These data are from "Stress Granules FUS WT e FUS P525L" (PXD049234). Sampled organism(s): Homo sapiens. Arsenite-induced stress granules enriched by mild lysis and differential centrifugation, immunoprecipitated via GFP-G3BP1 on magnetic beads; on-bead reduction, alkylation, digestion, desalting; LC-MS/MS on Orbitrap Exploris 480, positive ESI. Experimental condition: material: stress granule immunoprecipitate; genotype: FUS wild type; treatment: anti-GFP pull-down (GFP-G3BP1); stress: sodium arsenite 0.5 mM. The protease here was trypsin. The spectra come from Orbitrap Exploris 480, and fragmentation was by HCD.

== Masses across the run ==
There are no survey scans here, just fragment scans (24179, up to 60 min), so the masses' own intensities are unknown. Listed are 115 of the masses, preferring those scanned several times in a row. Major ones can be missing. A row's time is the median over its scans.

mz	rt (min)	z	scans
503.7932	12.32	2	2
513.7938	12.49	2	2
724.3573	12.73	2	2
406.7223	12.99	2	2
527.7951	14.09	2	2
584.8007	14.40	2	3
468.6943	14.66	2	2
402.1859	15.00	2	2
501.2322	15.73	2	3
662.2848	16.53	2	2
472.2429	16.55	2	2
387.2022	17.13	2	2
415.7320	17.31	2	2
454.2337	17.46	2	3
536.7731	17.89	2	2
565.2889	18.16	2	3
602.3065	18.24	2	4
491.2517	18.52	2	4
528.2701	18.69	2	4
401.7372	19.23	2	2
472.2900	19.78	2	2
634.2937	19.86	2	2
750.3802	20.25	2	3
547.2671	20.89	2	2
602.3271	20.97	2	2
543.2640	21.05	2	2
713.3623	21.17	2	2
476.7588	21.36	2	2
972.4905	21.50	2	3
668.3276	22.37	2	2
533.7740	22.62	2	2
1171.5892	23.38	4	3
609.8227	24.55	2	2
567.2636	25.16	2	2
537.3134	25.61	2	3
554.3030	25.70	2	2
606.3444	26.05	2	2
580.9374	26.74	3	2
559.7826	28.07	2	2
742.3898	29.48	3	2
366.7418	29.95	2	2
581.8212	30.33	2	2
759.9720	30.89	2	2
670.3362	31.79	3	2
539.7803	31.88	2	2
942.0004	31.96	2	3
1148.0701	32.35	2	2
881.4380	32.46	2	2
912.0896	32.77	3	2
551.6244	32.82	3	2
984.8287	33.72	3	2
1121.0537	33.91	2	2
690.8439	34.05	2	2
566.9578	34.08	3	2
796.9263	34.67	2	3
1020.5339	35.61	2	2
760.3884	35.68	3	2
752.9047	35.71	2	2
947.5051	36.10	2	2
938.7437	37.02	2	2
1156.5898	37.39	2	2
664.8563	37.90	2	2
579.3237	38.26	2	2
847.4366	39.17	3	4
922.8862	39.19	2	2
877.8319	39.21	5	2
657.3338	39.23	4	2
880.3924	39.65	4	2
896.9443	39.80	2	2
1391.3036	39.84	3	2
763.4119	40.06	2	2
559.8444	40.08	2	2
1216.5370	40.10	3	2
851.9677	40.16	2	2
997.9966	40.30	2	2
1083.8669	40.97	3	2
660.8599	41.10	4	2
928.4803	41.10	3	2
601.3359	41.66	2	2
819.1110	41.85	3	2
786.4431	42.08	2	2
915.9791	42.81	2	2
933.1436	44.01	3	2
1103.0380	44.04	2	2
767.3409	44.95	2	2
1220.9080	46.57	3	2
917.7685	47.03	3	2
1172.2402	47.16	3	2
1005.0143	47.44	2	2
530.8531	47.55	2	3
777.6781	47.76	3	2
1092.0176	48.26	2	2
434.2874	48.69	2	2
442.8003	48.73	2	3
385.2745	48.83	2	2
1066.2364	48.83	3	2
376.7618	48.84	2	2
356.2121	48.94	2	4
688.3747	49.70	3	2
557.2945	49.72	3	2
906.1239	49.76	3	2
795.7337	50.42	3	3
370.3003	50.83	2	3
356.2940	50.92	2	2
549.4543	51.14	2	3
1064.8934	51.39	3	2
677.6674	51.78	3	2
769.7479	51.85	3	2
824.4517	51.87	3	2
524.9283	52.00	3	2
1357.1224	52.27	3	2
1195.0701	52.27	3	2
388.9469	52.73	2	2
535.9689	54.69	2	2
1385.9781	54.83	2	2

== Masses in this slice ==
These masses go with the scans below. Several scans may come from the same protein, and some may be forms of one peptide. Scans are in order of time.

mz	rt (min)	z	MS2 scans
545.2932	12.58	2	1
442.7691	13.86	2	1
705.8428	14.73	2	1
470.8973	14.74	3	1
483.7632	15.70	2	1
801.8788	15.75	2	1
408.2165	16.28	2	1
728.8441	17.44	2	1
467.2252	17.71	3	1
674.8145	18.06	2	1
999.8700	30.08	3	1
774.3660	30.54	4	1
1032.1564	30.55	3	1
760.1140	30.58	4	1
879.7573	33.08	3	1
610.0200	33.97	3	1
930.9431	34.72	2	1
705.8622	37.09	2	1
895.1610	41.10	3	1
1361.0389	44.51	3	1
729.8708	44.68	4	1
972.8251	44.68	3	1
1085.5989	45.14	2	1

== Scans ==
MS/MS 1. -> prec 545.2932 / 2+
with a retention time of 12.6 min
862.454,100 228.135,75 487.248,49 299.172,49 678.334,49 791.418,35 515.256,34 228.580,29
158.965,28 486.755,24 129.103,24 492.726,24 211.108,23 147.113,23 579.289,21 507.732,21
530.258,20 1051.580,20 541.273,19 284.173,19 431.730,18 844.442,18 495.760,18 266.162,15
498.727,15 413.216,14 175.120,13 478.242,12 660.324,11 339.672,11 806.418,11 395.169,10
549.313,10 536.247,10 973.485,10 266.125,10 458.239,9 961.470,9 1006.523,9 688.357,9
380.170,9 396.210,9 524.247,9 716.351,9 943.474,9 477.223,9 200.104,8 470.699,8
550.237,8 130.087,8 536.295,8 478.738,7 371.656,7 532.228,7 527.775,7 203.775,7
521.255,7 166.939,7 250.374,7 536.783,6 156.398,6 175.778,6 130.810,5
Putative IDs:
1. VQAIHQEHK | secure, 99%
Protein: Cilium assembly protein DZIP1 (DZIP1, Q86YF9)
Interpreted peaks: 862.454 y7, 228.135 b2, 487.248 y8-NH3²⁺, 299.172 b3, 678.334 y5, 791.418 y6, 486.755 y8-H2O²⁺, 129.103 y1-H2O, 211.108 b2-NH3, 147.113 y1, 541.273 y4, 284.173 y2, 431.730 y7²⁺, 844.442 y7-H2O, 495.760 y8²⁺, 266.162 y2-H2O, 413.216 y3, 660.324 y5-H2O, 339.672 y5²⁺, 806.418 b7, 395.169 HQE internal, 549.313 b5, 973.485 y8-NH3, 266.125 HQ internal, 396.210 y6²⁺, 524.247 y4-NH3, 943.474 b8, 200.104 QA internal, 130.087 y1-NH3, 536.295 p-H2O²⁺, 532.228 HQEH internal, 536.783 p-NH3²⁺

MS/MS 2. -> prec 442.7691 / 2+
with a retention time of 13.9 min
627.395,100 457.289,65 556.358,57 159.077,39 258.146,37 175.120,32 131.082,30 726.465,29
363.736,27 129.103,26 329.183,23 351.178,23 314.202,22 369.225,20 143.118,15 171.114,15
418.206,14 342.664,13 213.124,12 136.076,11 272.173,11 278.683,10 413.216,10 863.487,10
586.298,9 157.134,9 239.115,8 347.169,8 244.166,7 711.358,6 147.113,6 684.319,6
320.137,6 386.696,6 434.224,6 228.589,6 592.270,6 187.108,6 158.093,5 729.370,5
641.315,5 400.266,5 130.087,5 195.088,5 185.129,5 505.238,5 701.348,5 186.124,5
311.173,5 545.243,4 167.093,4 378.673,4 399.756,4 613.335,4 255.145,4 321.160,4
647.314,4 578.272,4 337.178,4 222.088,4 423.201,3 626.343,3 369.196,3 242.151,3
Putative IDs:
1. SAVAVGKPR | secure, 99%
Protein: Serine/threonine-protein phosphatase PGAM5, mitochondrial (PGAM5, Q96HS1)
Interpreted peaks: 627.395 y6, 457.289 y4, 556.358 y5, 159.077 b2, 258.146 b3, 175.120 y1, 131.082 a2, 726.465 y7, 363.736 y7²⁺, 329.183 b4, 314.202 y6²⁺, 143.118 AV-CO internal, 171.114 AV internal, 272.173 y2, 278.683 y5²⁺, 158.093 y1-NH3, 400.266 y3, 186.124 GK internal, 311.173 b4-H2O, 255.145 y2-NH3, 242.151 AVA internal

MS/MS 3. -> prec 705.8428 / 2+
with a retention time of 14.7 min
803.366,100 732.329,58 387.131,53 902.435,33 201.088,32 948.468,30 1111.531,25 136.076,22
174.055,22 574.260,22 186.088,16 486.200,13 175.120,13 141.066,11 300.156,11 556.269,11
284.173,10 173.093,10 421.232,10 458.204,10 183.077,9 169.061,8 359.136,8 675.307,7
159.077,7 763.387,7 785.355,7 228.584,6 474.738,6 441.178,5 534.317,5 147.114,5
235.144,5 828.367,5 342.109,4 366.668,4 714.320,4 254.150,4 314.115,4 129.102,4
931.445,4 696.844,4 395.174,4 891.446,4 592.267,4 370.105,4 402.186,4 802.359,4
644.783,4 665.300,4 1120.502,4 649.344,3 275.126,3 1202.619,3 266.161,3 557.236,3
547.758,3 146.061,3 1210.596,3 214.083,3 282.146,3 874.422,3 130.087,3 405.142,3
Putative IDs:
1. EAVYGQNDIHHK | secure, 99%
Protein: Ras GTPase-activating protein-binding protein 2 (G3BP2, Q9UN86)
Interpreted peaks: 201.088 b2, 948.468 y8, 1111.531 y9, 136.076 imm. Y, 300.156 b3, 556.269 y9²⁺, 284.173 y2, 173.093 a2, 421.232 y3, 183.077 b2-H2O, 763.387 y6, 474.738 y8²⁺, 534.317 y4, 147.114 y1, 129.102 y1-H2O, 931.445 y8-NH3, 696.844 p-H2O²⁺, 891.446 y7, 649.344 y5, 266.161 y2-H2O, 547.758 y9-NH3²⁺, 1210.596 y10, 282.146 b3-H2O, 874.422 y7-NH3, 130.087 y1-NH3

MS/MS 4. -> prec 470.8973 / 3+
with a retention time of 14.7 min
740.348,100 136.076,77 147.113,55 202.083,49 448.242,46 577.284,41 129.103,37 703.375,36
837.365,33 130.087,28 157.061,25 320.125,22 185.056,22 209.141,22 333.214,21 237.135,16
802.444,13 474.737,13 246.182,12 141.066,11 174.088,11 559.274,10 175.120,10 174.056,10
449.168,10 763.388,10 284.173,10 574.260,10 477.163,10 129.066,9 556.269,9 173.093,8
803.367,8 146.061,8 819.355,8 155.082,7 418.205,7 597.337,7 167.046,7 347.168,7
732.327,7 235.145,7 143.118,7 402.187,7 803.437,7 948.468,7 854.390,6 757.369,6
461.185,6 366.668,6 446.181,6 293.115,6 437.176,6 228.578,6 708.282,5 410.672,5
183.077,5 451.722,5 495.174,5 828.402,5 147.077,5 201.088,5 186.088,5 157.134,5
Same neutral mass as scan 3, in a different charge state and at about the same time. The peaks in common include scan 3's b2, y1, y2, y6, y8, y8²⁺ and y9²⁺.
Putative IDs:
1. EAVYGQNDIHHK | secure, 99%
Protein: Ras GTPase-activating protein-binding protein 2 (G3BP2, Q9UN86)
Interpreted peaks: 136.076 imm. Y, 147.113 y1, 129.103 y1-H2O, 130.087 y1-NH3, 474.737 y8²⁺, 763.388 y6, 284.173 y2, 556.269 y9²⁺, 173.093 a2, 948.468 y8, 183.077 b2-H2O, 201.088 b2

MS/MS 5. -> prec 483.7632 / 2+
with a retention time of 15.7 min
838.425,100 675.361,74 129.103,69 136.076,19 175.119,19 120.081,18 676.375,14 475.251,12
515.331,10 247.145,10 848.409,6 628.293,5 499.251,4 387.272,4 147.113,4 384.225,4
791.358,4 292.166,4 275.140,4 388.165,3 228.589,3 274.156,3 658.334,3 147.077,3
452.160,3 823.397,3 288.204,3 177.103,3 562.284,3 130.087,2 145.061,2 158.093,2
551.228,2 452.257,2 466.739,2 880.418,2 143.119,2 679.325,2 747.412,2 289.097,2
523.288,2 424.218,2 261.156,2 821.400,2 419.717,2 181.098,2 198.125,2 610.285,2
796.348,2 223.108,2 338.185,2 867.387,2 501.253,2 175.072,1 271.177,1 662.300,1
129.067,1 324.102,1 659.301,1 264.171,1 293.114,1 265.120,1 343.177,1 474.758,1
Putative IDs:
1. KYC(cam)QVIR | secure, 99%
Protein: Large ribosomal subunit protein uL3 (RPL3, P39023)
Interpreted peaks: 838.425 y6, 675.361 y5, 136.076 imm. Y, 175.119 y1, 475.251 p-NH3²⁺, 515.331 y4, 387.272 y3, 292.166 b2, 275.140 b2-NH3, 388.165 C(cam)QV internal, 274.156 b2-H2O, 658.334 y5-NH3, 452.160 YC(cam)Q internal, 288.204 y2, 158.093 y1-NH3, 551.228 YC(cam)QV internal, 679.325 b5, 289.097 C(cam)Q internal, 821.400 y6-NH3, 419.717 y6²⁺, 338.185 y5²⁺, 501.253 C(cam)QVI internal, 271.177 y2-NH3, 662.300 b5-NH3, 324.102 YC(cam) internal, 264.171 a2, 474.758 p-H2O²⁺

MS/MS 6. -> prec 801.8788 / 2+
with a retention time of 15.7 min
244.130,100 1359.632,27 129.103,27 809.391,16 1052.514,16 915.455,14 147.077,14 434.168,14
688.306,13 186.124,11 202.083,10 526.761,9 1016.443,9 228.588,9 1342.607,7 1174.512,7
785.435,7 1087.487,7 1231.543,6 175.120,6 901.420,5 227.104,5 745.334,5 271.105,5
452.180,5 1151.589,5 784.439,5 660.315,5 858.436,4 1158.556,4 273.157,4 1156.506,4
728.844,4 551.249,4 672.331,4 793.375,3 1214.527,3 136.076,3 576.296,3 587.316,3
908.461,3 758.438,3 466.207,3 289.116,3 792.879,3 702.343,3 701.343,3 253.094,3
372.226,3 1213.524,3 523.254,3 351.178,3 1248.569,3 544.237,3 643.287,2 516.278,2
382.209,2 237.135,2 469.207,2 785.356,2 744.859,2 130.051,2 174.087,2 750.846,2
Putative IDs:
1. NSSYVHGGVDASGKPQ | secure, 99%
Protein: Ras GTPase-activating protein-binding protein 2 (G3BP2, Q9UN86)
Interpreted peaks: 244.130 y2, 1359.632 b14, 1052.514 y11, 915.455 y10, 147.077 y1, 434.168 b4-H2O, 688.306 b6, 186.124 GK internal, 202.083 b2, 526.761 y11²⁺, 1016.443 b10, 1342.607 b14-NH3, 1174.512 b12, 1087.487 b11, 1231.543 b13, 901.420 b9, 227.104 y2-NH3, 745.334 b7, 271.105 b3-H2O, 452.180 b4, 1151.589 y12, 660.315 a6, 858.436 y9, 273.157 SGK internal, 1156.506 b12-H2O, 728.844 b15²⁺, 551.249 b5, 793.375 p-NH3²⁺, 1214.527 b13-H2O isotope, 136.076 imm. Y, 576.296 y12²⁺, 587.316 y6, 289.116 b3, 792.879 p-H2O²⁺, 702.343 y7, 701.343 y14²⁺, 372.226 y3, 1213.524 b13-H2O, 523.254 a5, 351.178 VHGG internal, 516.278 y5, 237.135 VH internal, 744.859 y15²⁺, 130.051 y1-NH3, 174.087 a2

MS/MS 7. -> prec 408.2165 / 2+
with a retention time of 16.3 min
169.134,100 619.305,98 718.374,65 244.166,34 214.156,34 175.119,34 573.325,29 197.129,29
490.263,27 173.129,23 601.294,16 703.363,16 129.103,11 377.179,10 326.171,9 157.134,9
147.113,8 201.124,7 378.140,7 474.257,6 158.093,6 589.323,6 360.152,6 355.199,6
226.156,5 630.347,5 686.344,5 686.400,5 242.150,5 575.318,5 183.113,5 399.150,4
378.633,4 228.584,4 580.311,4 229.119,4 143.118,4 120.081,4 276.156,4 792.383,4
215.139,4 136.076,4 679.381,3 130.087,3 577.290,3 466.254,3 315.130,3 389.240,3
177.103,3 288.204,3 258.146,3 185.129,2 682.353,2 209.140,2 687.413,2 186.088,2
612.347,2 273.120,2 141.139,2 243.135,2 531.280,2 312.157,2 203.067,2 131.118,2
Putative IDs:
1. PVELSDR | probable, 95%
2. PVEISDR | outside chance, 5%
Protein: T-complex protein 1 subunit delta (CCT4, P50991) (or a close relative)
Interpreted peaks (first sequence): 169.134 a2, 619.305 y5, 718.374 y6, 175.119 y1, 197.129 b2, 490.263 y4, 173.129 LS-CO internal, 601.294 y5-H2O, 377.179 y3, 326.171 b3, 201.124 LS internal, 158.093 y1-NH3, 360.152 y3-NH3, 183.113 LS-H2O internal, 229.119 VE internal, 215.139 EL-CO internal, 273.120 y2-NH3, 243.135 EL internal, 203.067 SD internal

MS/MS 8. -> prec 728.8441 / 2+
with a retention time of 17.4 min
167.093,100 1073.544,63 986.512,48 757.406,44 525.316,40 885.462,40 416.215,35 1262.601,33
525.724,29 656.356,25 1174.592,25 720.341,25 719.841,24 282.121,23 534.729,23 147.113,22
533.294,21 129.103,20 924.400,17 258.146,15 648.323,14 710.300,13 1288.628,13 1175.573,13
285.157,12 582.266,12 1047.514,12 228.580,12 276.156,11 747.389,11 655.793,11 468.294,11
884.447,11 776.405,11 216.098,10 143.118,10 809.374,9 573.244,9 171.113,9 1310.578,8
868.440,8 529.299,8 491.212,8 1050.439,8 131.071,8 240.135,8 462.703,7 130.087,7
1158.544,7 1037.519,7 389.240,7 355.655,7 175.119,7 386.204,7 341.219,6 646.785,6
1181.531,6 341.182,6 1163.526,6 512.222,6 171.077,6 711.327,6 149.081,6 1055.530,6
Putative IDs:
1. H(cam)SQYHVDGSLEK | probable, 85%
2. anything else | outside chance, 15%
Protein: Serine/threonine-protein phosphatase PGAM5, mitochondrial (PGAM5, Q96HS1)
Interpreted peaks: 167.093 a1, 1262.601 y11, 525.724 b9-H2O²⁺, 720.341 p-H2O²⁺ isotope, 719.841 p-H2O²⁺, 282.121 b2, 534.729 b9²⁺, 147.113 y1, 533.294 y5, 129.103 y1-H2O, 924.400 b7, 258.146 y2-H2O, 648.323 y6, 710.300 b5, 1175.573 y10, 582.266 b10-H2O²⁺, 1047.514 y9, 276.156 y2, 747.389 y7, 655.793 b11²⁺, 884.447 y8, 216.098 SQ internal, 809.374 b6, 573.244 b4, 1310.578 b11, 491.212 b8²⁺, 1050.439 b9-H2O, 462.703 b7²⁺, 130.087 y1-NH3, 1158.544 y10-NH3, 389.240 y3, 646.785 b11-H2O²⁺, 1181.531 b10, 1163.526 b10-H2O

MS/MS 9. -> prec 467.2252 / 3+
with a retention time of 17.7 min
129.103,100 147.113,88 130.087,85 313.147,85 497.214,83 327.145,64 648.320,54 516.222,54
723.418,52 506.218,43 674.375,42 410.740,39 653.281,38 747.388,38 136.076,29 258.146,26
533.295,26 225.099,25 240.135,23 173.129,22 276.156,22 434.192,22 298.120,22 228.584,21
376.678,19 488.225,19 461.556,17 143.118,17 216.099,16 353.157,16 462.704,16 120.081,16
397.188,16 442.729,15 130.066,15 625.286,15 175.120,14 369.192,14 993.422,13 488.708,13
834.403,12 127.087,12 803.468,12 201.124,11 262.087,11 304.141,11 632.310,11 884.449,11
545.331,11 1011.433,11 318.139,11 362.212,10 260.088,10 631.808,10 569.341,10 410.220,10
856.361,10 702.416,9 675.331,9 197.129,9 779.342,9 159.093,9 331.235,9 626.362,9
Relative to scan 8, this peptide measures about 57.02 Da lighter. Shared peaks include that scan's y1, y2, y5, y6, y7 and y8. Moved by the same mass, divided by the ion's charge: that scan's b2 to 225.099, b4 to 516.222, b5 to 653.281, b7²⁺ to 434.192, b8²⁺ to 462.704.
Putative IDs:
1. HSQYHVDGSLEK | secure, 99%
Protein: Serine/threonine-protein phosphatase PGAM5, mitochondrial (PGAM5, Q96HS1)
Interpreted peaks: 129.103 y1-H2O, 147.113 y1, 130.087 y1-NH3, 497.214 b9-H2O²⁺, 327.145 b5²⁺, 648.320 y6, 516.222 b4, 506.218 b9²⁺, 653.281 b5, 747.388 y7, 136.076 imm. Y, 258.146 y2-H2O, 533.295 y5, 225.099 b2, 173.129 SL-CO internal, 276.156 y2, 434.192 b7²⁺, 376.678 b6²⁺, 488.225 a4, 216.099 SQ internal, 353.157 b3, 462.704 b8²⁺, 442.729 y8²⁺, 625.286 a5, 993.422 b9-H2O, 201.124 SL internal, 632.310 y11²⁺ isotope, 884.449 y8, 1011.433 b9, 318.139 b5-H2O²⁺, 260.088 DGS internal, 631.808 y11²⁺

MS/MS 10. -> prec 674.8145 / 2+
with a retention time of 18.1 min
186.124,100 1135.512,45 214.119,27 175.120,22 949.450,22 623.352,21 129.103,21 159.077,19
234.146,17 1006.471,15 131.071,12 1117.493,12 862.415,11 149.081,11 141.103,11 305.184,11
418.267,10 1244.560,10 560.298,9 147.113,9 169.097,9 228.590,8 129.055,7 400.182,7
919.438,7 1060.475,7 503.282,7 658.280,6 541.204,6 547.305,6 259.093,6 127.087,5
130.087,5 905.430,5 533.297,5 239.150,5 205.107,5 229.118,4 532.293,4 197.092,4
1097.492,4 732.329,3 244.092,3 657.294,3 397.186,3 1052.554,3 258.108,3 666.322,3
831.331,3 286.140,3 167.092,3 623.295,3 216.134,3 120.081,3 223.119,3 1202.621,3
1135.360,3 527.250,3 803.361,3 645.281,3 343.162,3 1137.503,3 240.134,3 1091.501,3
Putative IDs:
1. NVESGEE(cam)ELASK | outside chance, 35%
2. NVESGE(cam)EELASK | outside chance, 35%
3. anything else | outside chance, 30%
Protein: Serine/threonine-protein phosphatase PGAM5, mitochondrial (PGAM5, Q96HS1), if the peptide is right
Interpreted peaks (first sequence): 186.124 a2, 1135.512 y10, 214.119 b2, 129.103 y1-H2O, 159.077 AS internal, 234.146 y2, 1006.471 y9, 1117.493 y10-H2O, 862.415 y7, 305.184 y3, 418.267 y4, 147.113 y1, 919.438 y8, 547.305 y5, 130.087 y1-NH3, 229.118 VE internal, 197.092 b2-NH3, 216.134 y2-H2O, 343.162 b3

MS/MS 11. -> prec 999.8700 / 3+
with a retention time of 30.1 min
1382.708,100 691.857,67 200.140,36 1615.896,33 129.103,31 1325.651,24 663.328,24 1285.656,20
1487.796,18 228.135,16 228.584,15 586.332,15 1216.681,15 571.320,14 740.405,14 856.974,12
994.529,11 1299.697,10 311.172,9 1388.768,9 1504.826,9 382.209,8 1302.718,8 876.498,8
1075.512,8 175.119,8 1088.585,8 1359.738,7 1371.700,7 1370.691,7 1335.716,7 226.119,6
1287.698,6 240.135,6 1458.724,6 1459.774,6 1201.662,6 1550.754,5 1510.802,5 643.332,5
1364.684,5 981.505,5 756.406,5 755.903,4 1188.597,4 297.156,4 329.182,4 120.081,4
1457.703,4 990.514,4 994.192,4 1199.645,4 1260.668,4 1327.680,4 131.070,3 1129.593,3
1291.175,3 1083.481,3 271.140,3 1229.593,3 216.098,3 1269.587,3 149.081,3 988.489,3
Putative IDs:
1. NITAPSRPPPGLTGQKPPLSTWDNSPLR | secure, 99%
Protein: Trinucleotide repeat-containing gene 6A protein (TNRC6A, Q8NDV7)
Interpreted peaks: 1382.708 y12, 691.857 y12²⁺, 200.140 a2, 1615.896 b16, 1285.656 y11, 1487.796 b15, 228.135 b2, 586.332 y5, 740.405 b7, 856.974 b17²⁺, 994.529 p-NH3³⁺ isotope, 1299.697 y24²⁺, 311.172 b3-H2O, 382.209 b4-H2O, 1302.718 b13, 1075.512 y9, 175.119 y1, 1088.585 b11, 1359.738 b14, 1201.662 b12, 1510.802 y13, 643.332 y11²⁺, 1364.684 y12-H2O, 756.406 y13²⁺ isotope, 755.903 y13²⁺, 1188.597 y10, 329.182 b3, 994.192 p-NH3³⁺, 1129.593 y21²⁺, 1291.175 y24-NH3²⁺, 988.489 y8

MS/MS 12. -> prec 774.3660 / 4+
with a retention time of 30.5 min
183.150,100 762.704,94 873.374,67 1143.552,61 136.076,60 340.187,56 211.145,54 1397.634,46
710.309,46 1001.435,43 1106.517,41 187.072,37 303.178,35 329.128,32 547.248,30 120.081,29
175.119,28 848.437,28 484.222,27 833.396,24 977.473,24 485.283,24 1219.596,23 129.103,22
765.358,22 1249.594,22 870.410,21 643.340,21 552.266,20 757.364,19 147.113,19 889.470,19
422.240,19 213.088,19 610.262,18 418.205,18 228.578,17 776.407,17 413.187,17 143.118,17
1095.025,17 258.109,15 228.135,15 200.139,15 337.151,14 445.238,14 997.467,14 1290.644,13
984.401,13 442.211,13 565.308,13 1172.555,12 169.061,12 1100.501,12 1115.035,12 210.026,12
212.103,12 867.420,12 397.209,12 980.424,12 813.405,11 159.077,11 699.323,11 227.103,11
Putative IDs:
1. EGAPIEPDPPVSH(cam)WKPEAVQYYEDGAR | favoured, 65%
2. anything else | outside chance, 35%
Protein: Serine/threonine-protein phosphatase PGAM5, mitochondrial (PGAM5, Q96HS1), if the peptide is right
Interpreted peaks: 183.150 PI-CO internal, 762.704 y19³⁺, 873.374 y7, 1143.552 y19²⁺, 136.076 imm. Y, 340.187 PIE internal, 211.145 PI internal, 1397.634 y12, 710.309 y6, 1001.435 y8, 187.072 b2, 303.178 y3, 547.248 y5, 175.119 y1, 833.396 y21³⁺, 1249.594 y21²⁺, 552.266 PIEPD internal, 213.088 PD internal, 418.205 y4, 1095.025 y18²⁺, 258.109 b3, 228.135 VQ internal, 200.139 VQ-CO internal, 337.151 b4-H2O, 984.401 y8-NH3, 169.061 b2-H2O, 1100.501 y9, 397.209 PEAV internal, 159.077 a2, 699.323 y12²⁺, 227.103 EP internal

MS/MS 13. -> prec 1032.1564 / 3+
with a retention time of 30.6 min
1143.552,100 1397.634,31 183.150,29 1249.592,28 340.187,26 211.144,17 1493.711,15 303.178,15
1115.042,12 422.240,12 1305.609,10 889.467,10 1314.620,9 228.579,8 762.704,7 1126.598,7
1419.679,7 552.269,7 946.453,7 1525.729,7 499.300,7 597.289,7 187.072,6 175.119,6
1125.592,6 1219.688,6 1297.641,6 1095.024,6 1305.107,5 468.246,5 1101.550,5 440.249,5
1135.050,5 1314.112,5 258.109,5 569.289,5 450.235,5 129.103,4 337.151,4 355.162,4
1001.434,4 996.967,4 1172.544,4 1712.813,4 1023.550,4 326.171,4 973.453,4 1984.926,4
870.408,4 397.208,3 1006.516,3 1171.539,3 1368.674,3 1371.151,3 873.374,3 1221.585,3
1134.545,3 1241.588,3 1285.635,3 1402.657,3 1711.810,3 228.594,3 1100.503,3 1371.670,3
Putative IDs:
1. EGAPIEPDPPVSH(cam)WKPEAVQYYEDGAR | favoured, 75%
2. anything else | outside chance, 25%
Protein: Serine/threonine-protein phosphatase PGAM5, mitochondrial (PGAM5, Q96HS1), if the peptide is right
Interpreted peaks: 1143.552 y19²⁺, 1397.634 y12, 183.150 PI-CO internal, 1249.592 y21²⁺, 340.187 PIE internal, 211.144 PI internal, 303.178 y3, 1305.609 y22-NH3²⁺, 1314.620 y22²⁺ isotope, 552.269 PIEPD internal, 946.453 y24³⁺, 1525.729 y13, 597.289 b6, 187.072 b2, 175.119 y1, 1095.024 y18²⁺, 1305.107 y22-H2O²⁺, 468.246 b5, 440.249 a5, 1135.050 y19-H2O²⁺ isotope, 1314.112 y22²⁺, 258.109 b3, 569.289 a6, 450.235 b5-H2O, 337.151 b4-H2O, 355.162 b4, 1001.434 y8, 996.967 y16²⁺, 1172.544 y10 isotope, 1712.813 y14 isotope, 397.208 PEAV internal, 1171.539 y10, 873.374 y7, 1134.545 y19-H2O²⁺, 1711.810 y14, 1100.503 y9

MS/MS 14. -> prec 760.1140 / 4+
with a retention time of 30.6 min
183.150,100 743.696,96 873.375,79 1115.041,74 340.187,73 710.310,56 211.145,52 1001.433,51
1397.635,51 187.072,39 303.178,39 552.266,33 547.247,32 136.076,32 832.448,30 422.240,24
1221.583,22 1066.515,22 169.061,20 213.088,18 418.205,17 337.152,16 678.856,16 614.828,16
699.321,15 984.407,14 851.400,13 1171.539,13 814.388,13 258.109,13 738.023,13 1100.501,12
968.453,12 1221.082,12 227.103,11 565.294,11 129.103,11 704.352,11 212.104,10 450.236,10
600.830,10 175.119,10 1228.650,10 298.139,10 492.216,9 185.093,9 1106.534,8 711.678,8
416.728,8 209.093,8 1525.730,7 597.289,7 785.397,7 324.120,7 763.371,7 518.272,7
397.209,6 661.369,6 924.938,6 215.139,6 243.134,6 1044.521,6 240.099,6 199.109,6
Putative IDs:
1. EGAPIEPDPPVSHWKPEAVQYYEDGAR | secure, 99%
Protein: Serine/threonine-protein phosphatase PGAM5, mitochondrial (PGAM5, Q96HS1)
Interpreted peaks: 183.150 PI-CO internal, 743.696 y19³⁺, 873.375 y7, 1115.041 y19²⁺, 340.187 PIE internal, 710.310 y6, 211.145 PI internal, 1001.433 y8, 1397.635 y12, 187.072 b2, 303.178 y3, 552.266 PIEPD internal, 547.247 y5, 136.076 imm. Y, 1221.583 y21²⁺ isotope, 1066.515 y18²⁺, 169.061 b2-H2O, 213.088 PD internal, 418.205 y4, 337.152 b4-H2O, 699.321 y12²⁺, 984.407 y8-NH3, 1171.539 y10, 814.388 y21³⁺, 258.109 b3, 1100.501 y9, 968.453 y16²⁺, 1221.082 y21²⁺, 227.103 EP internal, 704.352 PPVSHW internal, 450.236 b5-H2O, 175.119 y1, 298.139 PEA internal, 492.216 y8-H2O²⁺, 185.093 PD-CO internal, 1106.534 y19-NH3²⁺, 209.093 EP-H2O internal, 1525.730 y13, 597.289 b6, 763.371 y13²⁺, 518.272 PPVSH internal, 397.209 PEAV internal, 924.938 y15²⁺, 215.139 IE-CO internal, 243.134 IE internal, 240.099 b3-H2O, 199.109 EP-CO internal

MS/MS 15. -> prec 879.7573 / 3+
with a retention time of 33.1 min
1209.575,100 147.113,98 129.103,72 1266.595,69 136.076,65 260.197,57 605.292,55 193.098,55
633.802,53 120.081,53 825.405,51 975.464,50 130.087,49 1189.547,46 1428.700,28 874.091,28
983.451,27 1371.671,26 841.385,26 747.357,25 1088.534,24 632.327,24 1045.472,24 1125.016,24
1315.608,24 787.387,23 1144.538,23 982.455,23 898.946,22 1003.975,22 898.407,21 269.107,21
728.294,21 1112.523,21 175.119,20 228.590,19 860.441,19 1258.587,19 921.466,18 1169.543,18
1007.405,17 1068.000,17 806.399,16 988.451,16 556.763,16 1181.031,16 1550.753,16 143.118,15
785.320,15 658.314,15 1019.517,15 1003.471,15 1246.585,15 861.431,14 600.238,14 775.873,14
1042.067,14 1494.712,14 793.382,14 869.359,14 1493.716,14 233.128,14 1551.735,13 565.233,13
Putative IDs: unassigned

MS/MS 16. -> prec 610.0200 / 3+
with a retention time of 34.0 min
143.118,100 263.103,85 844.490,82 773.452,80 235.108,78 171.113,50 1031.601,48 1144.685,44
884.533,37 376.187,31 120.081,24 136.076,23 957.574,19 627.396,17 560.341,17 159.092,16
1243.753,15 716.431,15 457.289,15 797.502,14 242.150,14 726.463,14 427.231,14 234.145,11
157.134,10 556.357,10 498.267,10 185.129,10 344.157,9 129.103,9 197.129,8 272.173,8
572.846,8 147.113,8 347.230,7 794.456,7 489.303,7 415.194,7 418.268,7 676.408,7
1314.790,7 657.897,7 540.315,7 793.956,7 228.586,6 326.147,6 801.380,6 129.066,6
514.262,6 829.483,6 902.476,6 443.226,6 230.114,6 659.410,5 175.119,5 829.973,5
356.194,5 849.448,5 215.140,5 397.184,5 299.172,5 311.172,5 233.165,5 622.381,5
Against scan 2, this peptide measures about 943.51 Da heavier. Shared peaks include that scan's y1, y2, y4, y5, y6 and y7.
Putative IDs:
1. GLAGGSAAVLFSAVAVGKPR | secure, 99%
Protein: Serine/threonine-protein phosphatase PGAM5, mitochondrial (PGAM5, Q96HS1)
Interpreted peaks: 143.118 a2, 235.108 FS internal, 171.113 b2, 1031.601 y10, 1144.685 y11, 884.533 y9, 120.081 imm. F, 627.396 y6, 1243.753 y12, 457.289 y4, 797.502 y8, 242.150 b3, 726.463 y7, 157.134 LA-CO internal, 556.357 y5, 185.129 LA internal, 272.173 y2, 572.846 y11²⁺, 794.456 y17²⁺ isotope, 1314.790 y13, 657.897 y13²⁺, 793.956 y17²⁺, 129.066 AG internal, 514.262 b7, 443.226 b6, 230.114 SAA internal, 175.119 y1, 356.194 b5, 299.172 b4, 622.381 y12²⁺

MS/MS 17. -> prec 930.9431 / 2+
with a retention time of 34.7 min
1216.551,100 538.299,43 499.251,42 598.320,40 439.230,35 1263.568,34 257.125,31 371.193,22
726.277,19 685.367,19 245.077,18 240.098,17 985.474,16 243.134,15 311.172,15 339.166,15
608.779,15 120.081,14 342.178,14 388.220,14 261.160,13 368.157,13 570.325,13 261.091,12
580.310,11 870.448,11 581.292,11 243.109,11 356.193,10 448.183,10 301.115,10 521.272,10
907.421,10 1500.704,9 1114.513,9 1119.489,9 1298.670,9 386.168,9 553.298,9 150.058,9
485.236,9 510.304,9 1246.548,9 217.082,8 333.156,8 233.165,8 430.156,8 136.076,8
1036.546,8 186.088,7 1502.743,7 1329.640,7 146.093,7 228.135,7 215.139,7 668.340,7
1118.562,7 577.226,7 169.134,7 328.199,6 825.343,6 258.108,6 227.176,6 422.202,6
Putative IDs:
1. LEQQVPVNQVFGQDEM | probable, 90%
Protein: Large ribosomal subunit protein uL3 (RPL3, P39023)
Interpreted peaks: 538.299 PVNQV internal, 499.251 b4, 598.320 b5, 439.230 PVNQ internal, 1263.568 y11, 371.193 b3, 726.277 y6, 685.367 PVNQVF internal, 243.134 b2, 311.172 PVN internal, 120.081 imm. F, 342.178 VNQ internal, 368.157 EQQ-H2O internal, 570.325 a5, 261.091 y2-H2O, 580.310 b5-H2O, 581.292 b5-NH3, 356.193 QQV internal, 448.183 FGQD internal, 301.115 GQD internal, 386.168 EQQ internal, 150.058 y1, 485.236 EQQV internal, 1246.548 y11-NH3, 333.156 FGQ internal, 430.156 GQDE internal, 1036.546 b9, 215.139 a2, 825.343 y7

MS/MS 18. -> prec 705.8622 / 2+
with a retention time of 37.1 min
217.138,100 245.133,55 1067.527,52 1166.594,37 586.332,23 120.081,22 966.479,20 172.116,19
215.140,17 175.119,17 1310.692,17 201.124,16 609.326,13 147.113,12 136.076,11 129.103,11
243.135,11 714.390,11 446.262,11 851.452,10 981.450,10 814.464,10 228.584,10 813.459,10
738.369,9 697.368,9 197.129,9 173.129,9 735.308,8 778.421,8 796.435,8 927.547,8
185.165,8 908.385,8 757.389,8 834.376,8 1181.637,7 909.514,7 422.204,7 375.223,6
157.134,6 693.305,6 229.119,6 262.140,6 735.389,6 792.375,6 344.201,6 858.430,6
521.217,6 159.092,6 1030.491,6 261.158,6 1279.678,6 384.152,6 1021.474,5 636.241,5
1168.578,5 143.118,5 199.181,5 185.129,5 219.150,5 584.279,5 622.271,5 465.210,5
Putative IDs:
1. MLVTDLEYALDK | secure, 99%
Protein: Nonsense-mediated mRNA decay factor SMG7 (SMG7, Q92540)
Interpreted peaks: 217.138 a2, 245.133 b2, 1067.527 y9, 1166.594 y10, 966.479 y8, 215.140 LE-CO internal, 201.124 VT internal, 609.326 y5, 147.113 y1, 136.076 imm. Y, 129.103 y1-H2O, 243.135 LE internal, 446.262 y4, 851.452 y7, 738.369 y6, 173.129 VT-CO internal, 375.223 y3, 157.134 AL-CO internal, 229.119 DL internal, 262.140 y2, 344.201 b3, 1279.678 y11, 185.129 AL internal

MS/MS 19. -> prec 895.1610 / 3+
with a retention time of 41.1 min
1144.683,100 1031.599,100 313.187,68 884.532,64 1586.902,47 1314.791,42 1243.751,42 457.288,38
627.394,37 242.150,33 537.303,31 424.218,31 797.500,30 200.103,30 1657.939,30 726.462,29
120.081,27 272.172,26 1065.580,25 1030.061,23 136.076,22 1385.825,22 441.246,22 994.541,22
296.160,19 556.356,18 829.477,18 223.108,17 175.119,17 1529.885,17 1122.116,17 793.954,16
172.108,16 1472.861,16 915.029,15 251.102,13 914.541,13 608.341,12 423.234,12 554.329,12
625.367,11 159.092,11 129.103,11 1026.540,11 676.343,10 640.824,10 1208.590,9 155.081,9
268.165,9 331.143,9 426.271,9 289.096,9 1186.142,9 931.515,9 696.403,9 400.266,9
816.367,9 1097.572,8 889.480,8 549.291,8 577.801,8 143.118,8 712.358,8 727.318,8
Against scan 16, this peptide measures about 855.42 Da heavier. Recurring here: scan 16's y7, y8, y9, y10, y11, y12, y13 and y17²⁺. Shifted by that mass: that scan's b2 to 1026.540 (b10 here), b3 to 1097.572 (b11 here).
Putative IDs:
1. QALQLAAC(cam)GLAGGSAAVLFSAVAVGKPR | secure, 99%
Protein: Serine/threonine-protein phosphatase PGAM5, mitochondrial (PGAM5, Q96HS1)
Interpreted peaks: 1144.683 y11, 1031.599 y10, 313.187 b3, 884.532 y9, 1586.902 y17, 1314.791 y13, 1243.751 y12, 457.288 y4, 627.394 y6, 242.150 LQ internal, 537.303 b5-NH3, 424.218 b4-NH3, 797.500 y8, 200.103 b2, 1657.939 y18, 726.462 y7, 120.081 imm. F, 272.172 y2, 1065.580 y23²⁺, 1030.061 y22²⁺, 1385.825 y14, 441.246 b4, 994.541 y21²⁺, 296.160 b3-NH3, 556.356 y5, 829.477 y18²⁺, 175.119 y1, 1529.885 y16, 1122.116 y24²⁺, 793.954 y17²⁺, 172.108 a2, 1472.861 y15, 608.341 b6-NH3, 423.234 b4-H2O, 554.329 b5, 625.367 b6, 1026.540 b10, 331.143 C(cam)GL internal, 426.271 ALQL internal, 289.096 AC(cam)G internal, 1186.142 y25²⁺, 696.403 b7, 400.266 y3, 1097.572 b11, 889.480 p-NH3³⁺

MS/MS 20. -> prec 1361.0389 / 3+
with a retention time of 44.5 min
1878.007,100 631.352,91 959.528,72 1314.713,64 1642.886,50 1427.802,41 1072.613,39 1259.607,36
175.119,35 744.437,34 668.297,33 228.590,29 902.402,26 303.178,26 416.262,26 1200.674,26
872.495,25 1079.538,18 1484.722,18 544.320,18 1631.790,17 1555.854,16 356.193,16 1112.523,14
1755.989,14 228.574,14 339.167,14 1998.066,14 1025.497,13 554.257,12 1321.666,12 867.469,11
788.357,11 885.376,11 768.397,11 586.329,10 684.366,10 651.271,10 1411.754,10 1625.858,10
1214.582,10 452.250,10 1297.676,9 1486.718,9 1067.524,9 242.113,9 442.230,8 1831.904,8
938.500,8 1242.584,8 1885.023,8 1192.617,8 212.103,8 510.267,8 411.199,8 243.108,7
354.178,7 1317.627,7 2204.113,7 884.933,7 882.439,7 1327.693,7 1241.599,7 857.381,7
Putative IDs:
1. YAPNN(deam)GGLNPLFGPQQVAMLNQLSQLNQLSQISQLQR | favoured, 80%
2. YAPN(deam)NGGLNPLFGPQQVAMLNQLSQLNQLSQISQLQR | outside chance, 15%
Protein: Trinucleotide repeat-containing gene 6A protein (TNRC6A, Q8NDV7)
Interpreted peaks (first sequence): 631.352 y5, 959.528 y8, 1314.713 y11, 1642.886 y14, 1427.802 y12, 1072.613 y9, 1259.607 b12, 175.119 y1, 744.437 y6, 902.402 b9, 303.178 y2, 416.262 y3, 1200.674 y10, 872.495 y7, 544.320 y4, 1555.854 y13, 356.193 QQV internal, 1998.066 y17, 554.257 PNN(deam)GGL internal, 788.357 b8, 885.376 b9-NH3, 1411.754 y25²⁺, 1625.858 y14-NH3, 1297.676 y11-NH3, 1242.584 b12-NH3, 212.103 PN internal, 411.199 GPQQ internal, 243.108 NQ internal, 354.178 PQQ internal, 1241.599 b12-H2O

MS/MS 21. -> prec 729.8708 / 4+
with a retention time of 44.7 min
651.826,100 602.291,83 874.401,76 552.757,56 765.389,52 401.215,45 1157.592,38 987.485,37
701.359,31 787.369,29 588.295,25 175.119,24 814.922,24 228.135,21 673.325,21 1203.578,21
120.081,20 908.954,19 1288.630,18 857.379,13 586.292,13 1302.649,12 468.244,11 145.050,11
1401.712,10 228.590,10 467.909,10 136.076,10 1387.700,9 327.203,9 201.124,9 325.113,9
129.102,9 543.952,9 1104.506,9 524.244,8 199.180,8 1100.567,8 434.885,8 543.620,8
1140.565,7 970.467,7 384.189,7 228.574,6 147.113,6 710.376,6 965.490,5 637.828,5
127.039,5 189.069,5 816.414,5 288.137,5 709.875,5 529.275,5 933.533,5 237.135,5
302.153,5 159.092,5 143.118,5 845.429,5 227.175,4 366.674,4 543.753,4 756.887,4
Putative IDs:
1. HVDAHATLSDGVVVQVMGLLSNSGQPER | secure, 99%
Protein: Ras GTPase-activating protein-binding protein 2 (G3BP2, Q9UN86)
Interpreted peaks: 651.826 b13²⁺, 602.291 b12²⁺, 874.401 y8, 552.757 b11²⁺, 765.389 b15²⁺, 401.215 y3, 1157.592 y11, 987.485 y9, 701.359 b14²⁺, 787.369 y7, 175.119 y1, 814.922 b16²⁺, 228.135 VQ internal, 673.325 y6, 1203.578 b12, 908.954 b18²⁺, 1288.630 y12, 857.379 y8-NH3, 586.292 y5, 1302.649 b13, 468.244 b14³⁺ isotope, 1401.712 b14, 467.909 b14³⁺, 1387.700 y13, 327.203 VVQ internal, 201.124 LS internal, 543.952 b16³⁺ isotope, 1104.506 b11, 524.244 b10²⁺, 199.180 LL-CO internal, 1100.567 y10, 434.885 b13³⁺, 543.620 b16³⁺, 1140.565 y11-NH3, 970.467 y9-NH3, 384.189 y3-NH3, 965.490 b19²⁺, 189.069 MG internal, 288.137 VMG internal, 529.275 y4, 237.135 b2, 302.153 MGL internal, 845.429 b8, 227.175 LL internal, 366.674 b7²⁺, 543.753 b11-H2O²⁺

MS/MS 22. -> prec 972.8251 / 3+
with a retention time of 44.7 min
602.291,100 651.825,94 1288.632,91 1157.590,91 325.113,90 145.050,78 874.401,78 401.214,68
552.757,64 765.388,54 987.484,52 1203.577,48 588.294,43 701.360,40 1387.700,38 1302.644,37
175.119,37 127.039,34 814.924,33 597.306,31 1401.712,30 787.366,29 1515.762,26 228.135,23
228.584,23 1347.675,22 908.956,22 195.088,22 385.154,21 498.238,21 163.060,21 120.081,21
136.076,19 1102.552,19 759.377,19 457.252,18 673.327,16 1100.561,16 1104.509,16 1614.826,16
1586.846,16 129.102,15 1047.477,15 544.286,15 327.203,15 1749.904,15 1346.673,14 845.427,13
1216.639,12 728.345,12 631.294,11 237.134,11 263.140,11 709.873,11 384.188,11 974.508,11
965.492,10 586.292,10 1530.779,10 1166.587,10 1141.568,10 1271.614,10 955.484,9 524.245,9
Same neutral mass as scan 21, at another charge and at about the same time. Recurring here: that scan's y6, y7, y8, y9, y10, y11, y12 and y13.
Putative IDs:
1. HVDAHATLSDGVVVQVMGLLSNSGQPER | secure, 99%
Protein: Ras GTPase-activating protein-binding protein 2 (G3BP2, Q9UN86)
Interpreted peaks: 602.291 b12²⁺, 651.825 b13²⁺, 1288.632 y12, 1157.590 y11, 874.401 y8, 401.214 y3, 552.757 b11²⁺, 765.388 b15²⁺, 987.484 y9, 1203.577 b12, 701.360 b14²⁺, 1387.700 y13, 1302.644 b13, 175.119 y1, 814.924 b16²⁺, 1401.712 b14, 787.366 y7, 1515.762 y14, 228.135 VQ internal, 908.956 b18²⁺, 673.327 y6, 1100.561 y10, 1104.509 b11, 1614.826 y15, 1047.477 b10, 327.203 VVQ internal, 845.427 b8, 631.294 b6, 237.134 b2, 384.188 y3-NH3, 965.492 b19²⁺, 586.292 y5, 1271.614 y12-NH3, 524.245 b10²⁺

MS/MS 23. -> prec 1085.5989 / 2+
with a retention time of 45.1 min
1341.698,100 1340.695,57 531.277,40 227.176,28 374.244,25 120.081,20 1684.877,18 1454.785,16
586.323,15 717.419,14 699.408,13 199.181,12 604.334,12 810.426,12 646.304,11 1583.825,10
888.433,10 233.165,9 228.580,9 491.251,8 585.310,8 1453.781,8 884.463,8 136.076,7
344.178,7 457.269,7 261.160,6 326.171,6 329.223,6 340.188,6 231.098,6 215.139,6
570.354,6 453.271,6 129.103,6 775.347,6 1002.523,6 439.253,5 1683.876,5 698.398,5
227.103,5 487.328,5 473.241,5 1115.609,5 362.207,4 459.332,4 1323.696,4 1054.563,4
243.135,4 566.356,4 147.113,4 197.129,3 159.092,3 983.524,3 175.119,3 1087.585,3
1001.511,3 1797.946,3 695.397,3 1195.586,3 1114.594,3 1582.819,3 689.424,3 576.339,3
Putative IDs:
1. LLFITEIPELILEDPSEAK | secure, 99%
Protein: Nonsense-mediated mRNA decay factor SMG7 (SMG7, Q92540)
Interpreted peaks: 1340.695 y12, 531.277 y5, 227.176 b2, 374.244 b3, 120.081 imm. F, 717.419 b6, 699.408 b6-H2O, 199.181 a2, 646.304 y6, 888.433 y8, 233.165 LF-CO internal, 491.251 FITE internal, 1453.781 y13, 457.269 ITEI internal, 261.160 LF internal, 340.188 EIP internal, 231.098 TE internal, 215.139 IT internal, 453.271 IPEL internal, 129.103 y1-H2O, 775.347 y7, 1683.876 y15, 227.103 PE internal, 487.328 b4, 362.207 FIT internal, 459.332 a4, 243.135 EI internal, 566.356 PELIL internal, 147.113 y1, 197.129 IT-H2O internal, 1001.511 y9, 695.397 PELILE internal, 1114.594 y10, 1582.819 y14, 689.424 a6

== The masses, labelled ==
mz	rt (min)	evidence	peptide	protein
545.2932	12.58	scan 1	VQAIHQEHK	DZIP1
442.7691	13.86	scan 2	SAVAVGKPR	PGAM5
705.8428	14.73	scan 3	EAVYGQNDIHHK	G3BP2
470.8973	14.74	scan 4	EAVYGQNDIHHK	G3BP2
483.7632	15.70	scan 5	KYC(cam)QVIR	RPL3
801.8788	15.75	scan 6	NSSYVHGGVDASGKPQ	G3BP2
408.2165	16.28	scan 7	PVELSDR	CCT4 (or a close relative)
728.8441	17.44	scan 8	H(cam)SQYHVDGSLEK	PGAM5
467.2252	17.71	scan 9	HSQYHVDGSLEK	PGAM5
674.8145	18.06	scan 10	NVESGEE(cam)ELASK (only a guess)	PGAM5, if the peptide is right
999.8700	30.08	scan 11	NITAPSRPPPGLTGQKPPLSTWDNSPLR	TNRC6A
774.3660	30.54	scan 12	EGAPIEPDPPVSH(cam)WKPEAVQYYEDGAR (uncertain)	PGAM5, if the peptide is right
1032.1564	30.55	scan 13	EGAPIEPDPPVSH(cam)WKPEAVQYYEDGAR (uncertain)	PGAM5, if the peptide is right
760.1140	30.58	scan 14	EGAPIEPDPPVSHWKPEAVQYYEDGAR	PGAM5
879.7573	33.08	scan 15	unknown	-
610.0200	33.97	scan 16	GLAGGSAAVLFSAVAVGKPR	PGAM5
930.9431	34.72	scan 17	LEQQVPVNQVFGQDEM	RPL3
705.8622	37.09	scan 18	MLVTDLEYALDK	SMG7
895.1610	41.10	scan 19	QALQLAAC(cam)GLAGGSAAVLFSAVAVGKPR	PGAM5
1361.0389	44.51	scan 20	YAPNN(deam)GGLNPLFGPQQVAMLNQLSQLNQLSQISQLQR (site uncertain)	TNRC6A
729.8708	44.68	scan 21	HVDAHATLSDGVVVQVMGLLSNSGQPER	G3BP2
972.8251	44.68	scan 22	HVDAHATLSDGVVVQVMGLLSNSGQPER	G3BP2
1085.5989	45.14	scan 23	LLFITEIPELILEDPSEAK	SMG7

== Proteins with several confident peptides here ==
- Scans 2, 8, 9, 14, 16 and 19: 5 peptides of Serine/threonine-protein phosphatase PGAM5, mitochondrial (PGAM5, Q96HS1). These scans cover residues 5-32, 105-116 and 177-203 of its 289 residues. Scans 10, 12 and 13 may belong here too.
- Scans 3, 4, 6, 21 and 22: 3 peptides of Ras GTPase-activating protein-binding protein 2 (G3BP2, Q9UN86). These scans cover residues 37-64 and 79-106 of its 482 residues.
- Scans 5 and 17: 2 peptides of Large ribosomal subunit protein uL3 (RPL3, P39023). These scans cover residues 155-161 and 201-216 of its 403 residues.
- Scans 11 and 20: 2 peptides of Trinucleotide repeat-containing gene 6A protein (TNRC6A, Q8NDV7). These scans cover residues 1382-1418 and 1726-1753 of its 1962 residues.
- Scans 18 and 23: 2 peptides of Nonsense-mediated mRNA decay factor SMG7 (SMG7, Q92540). These scans cover residues 43-54 and 483-501 of its 1137 residues.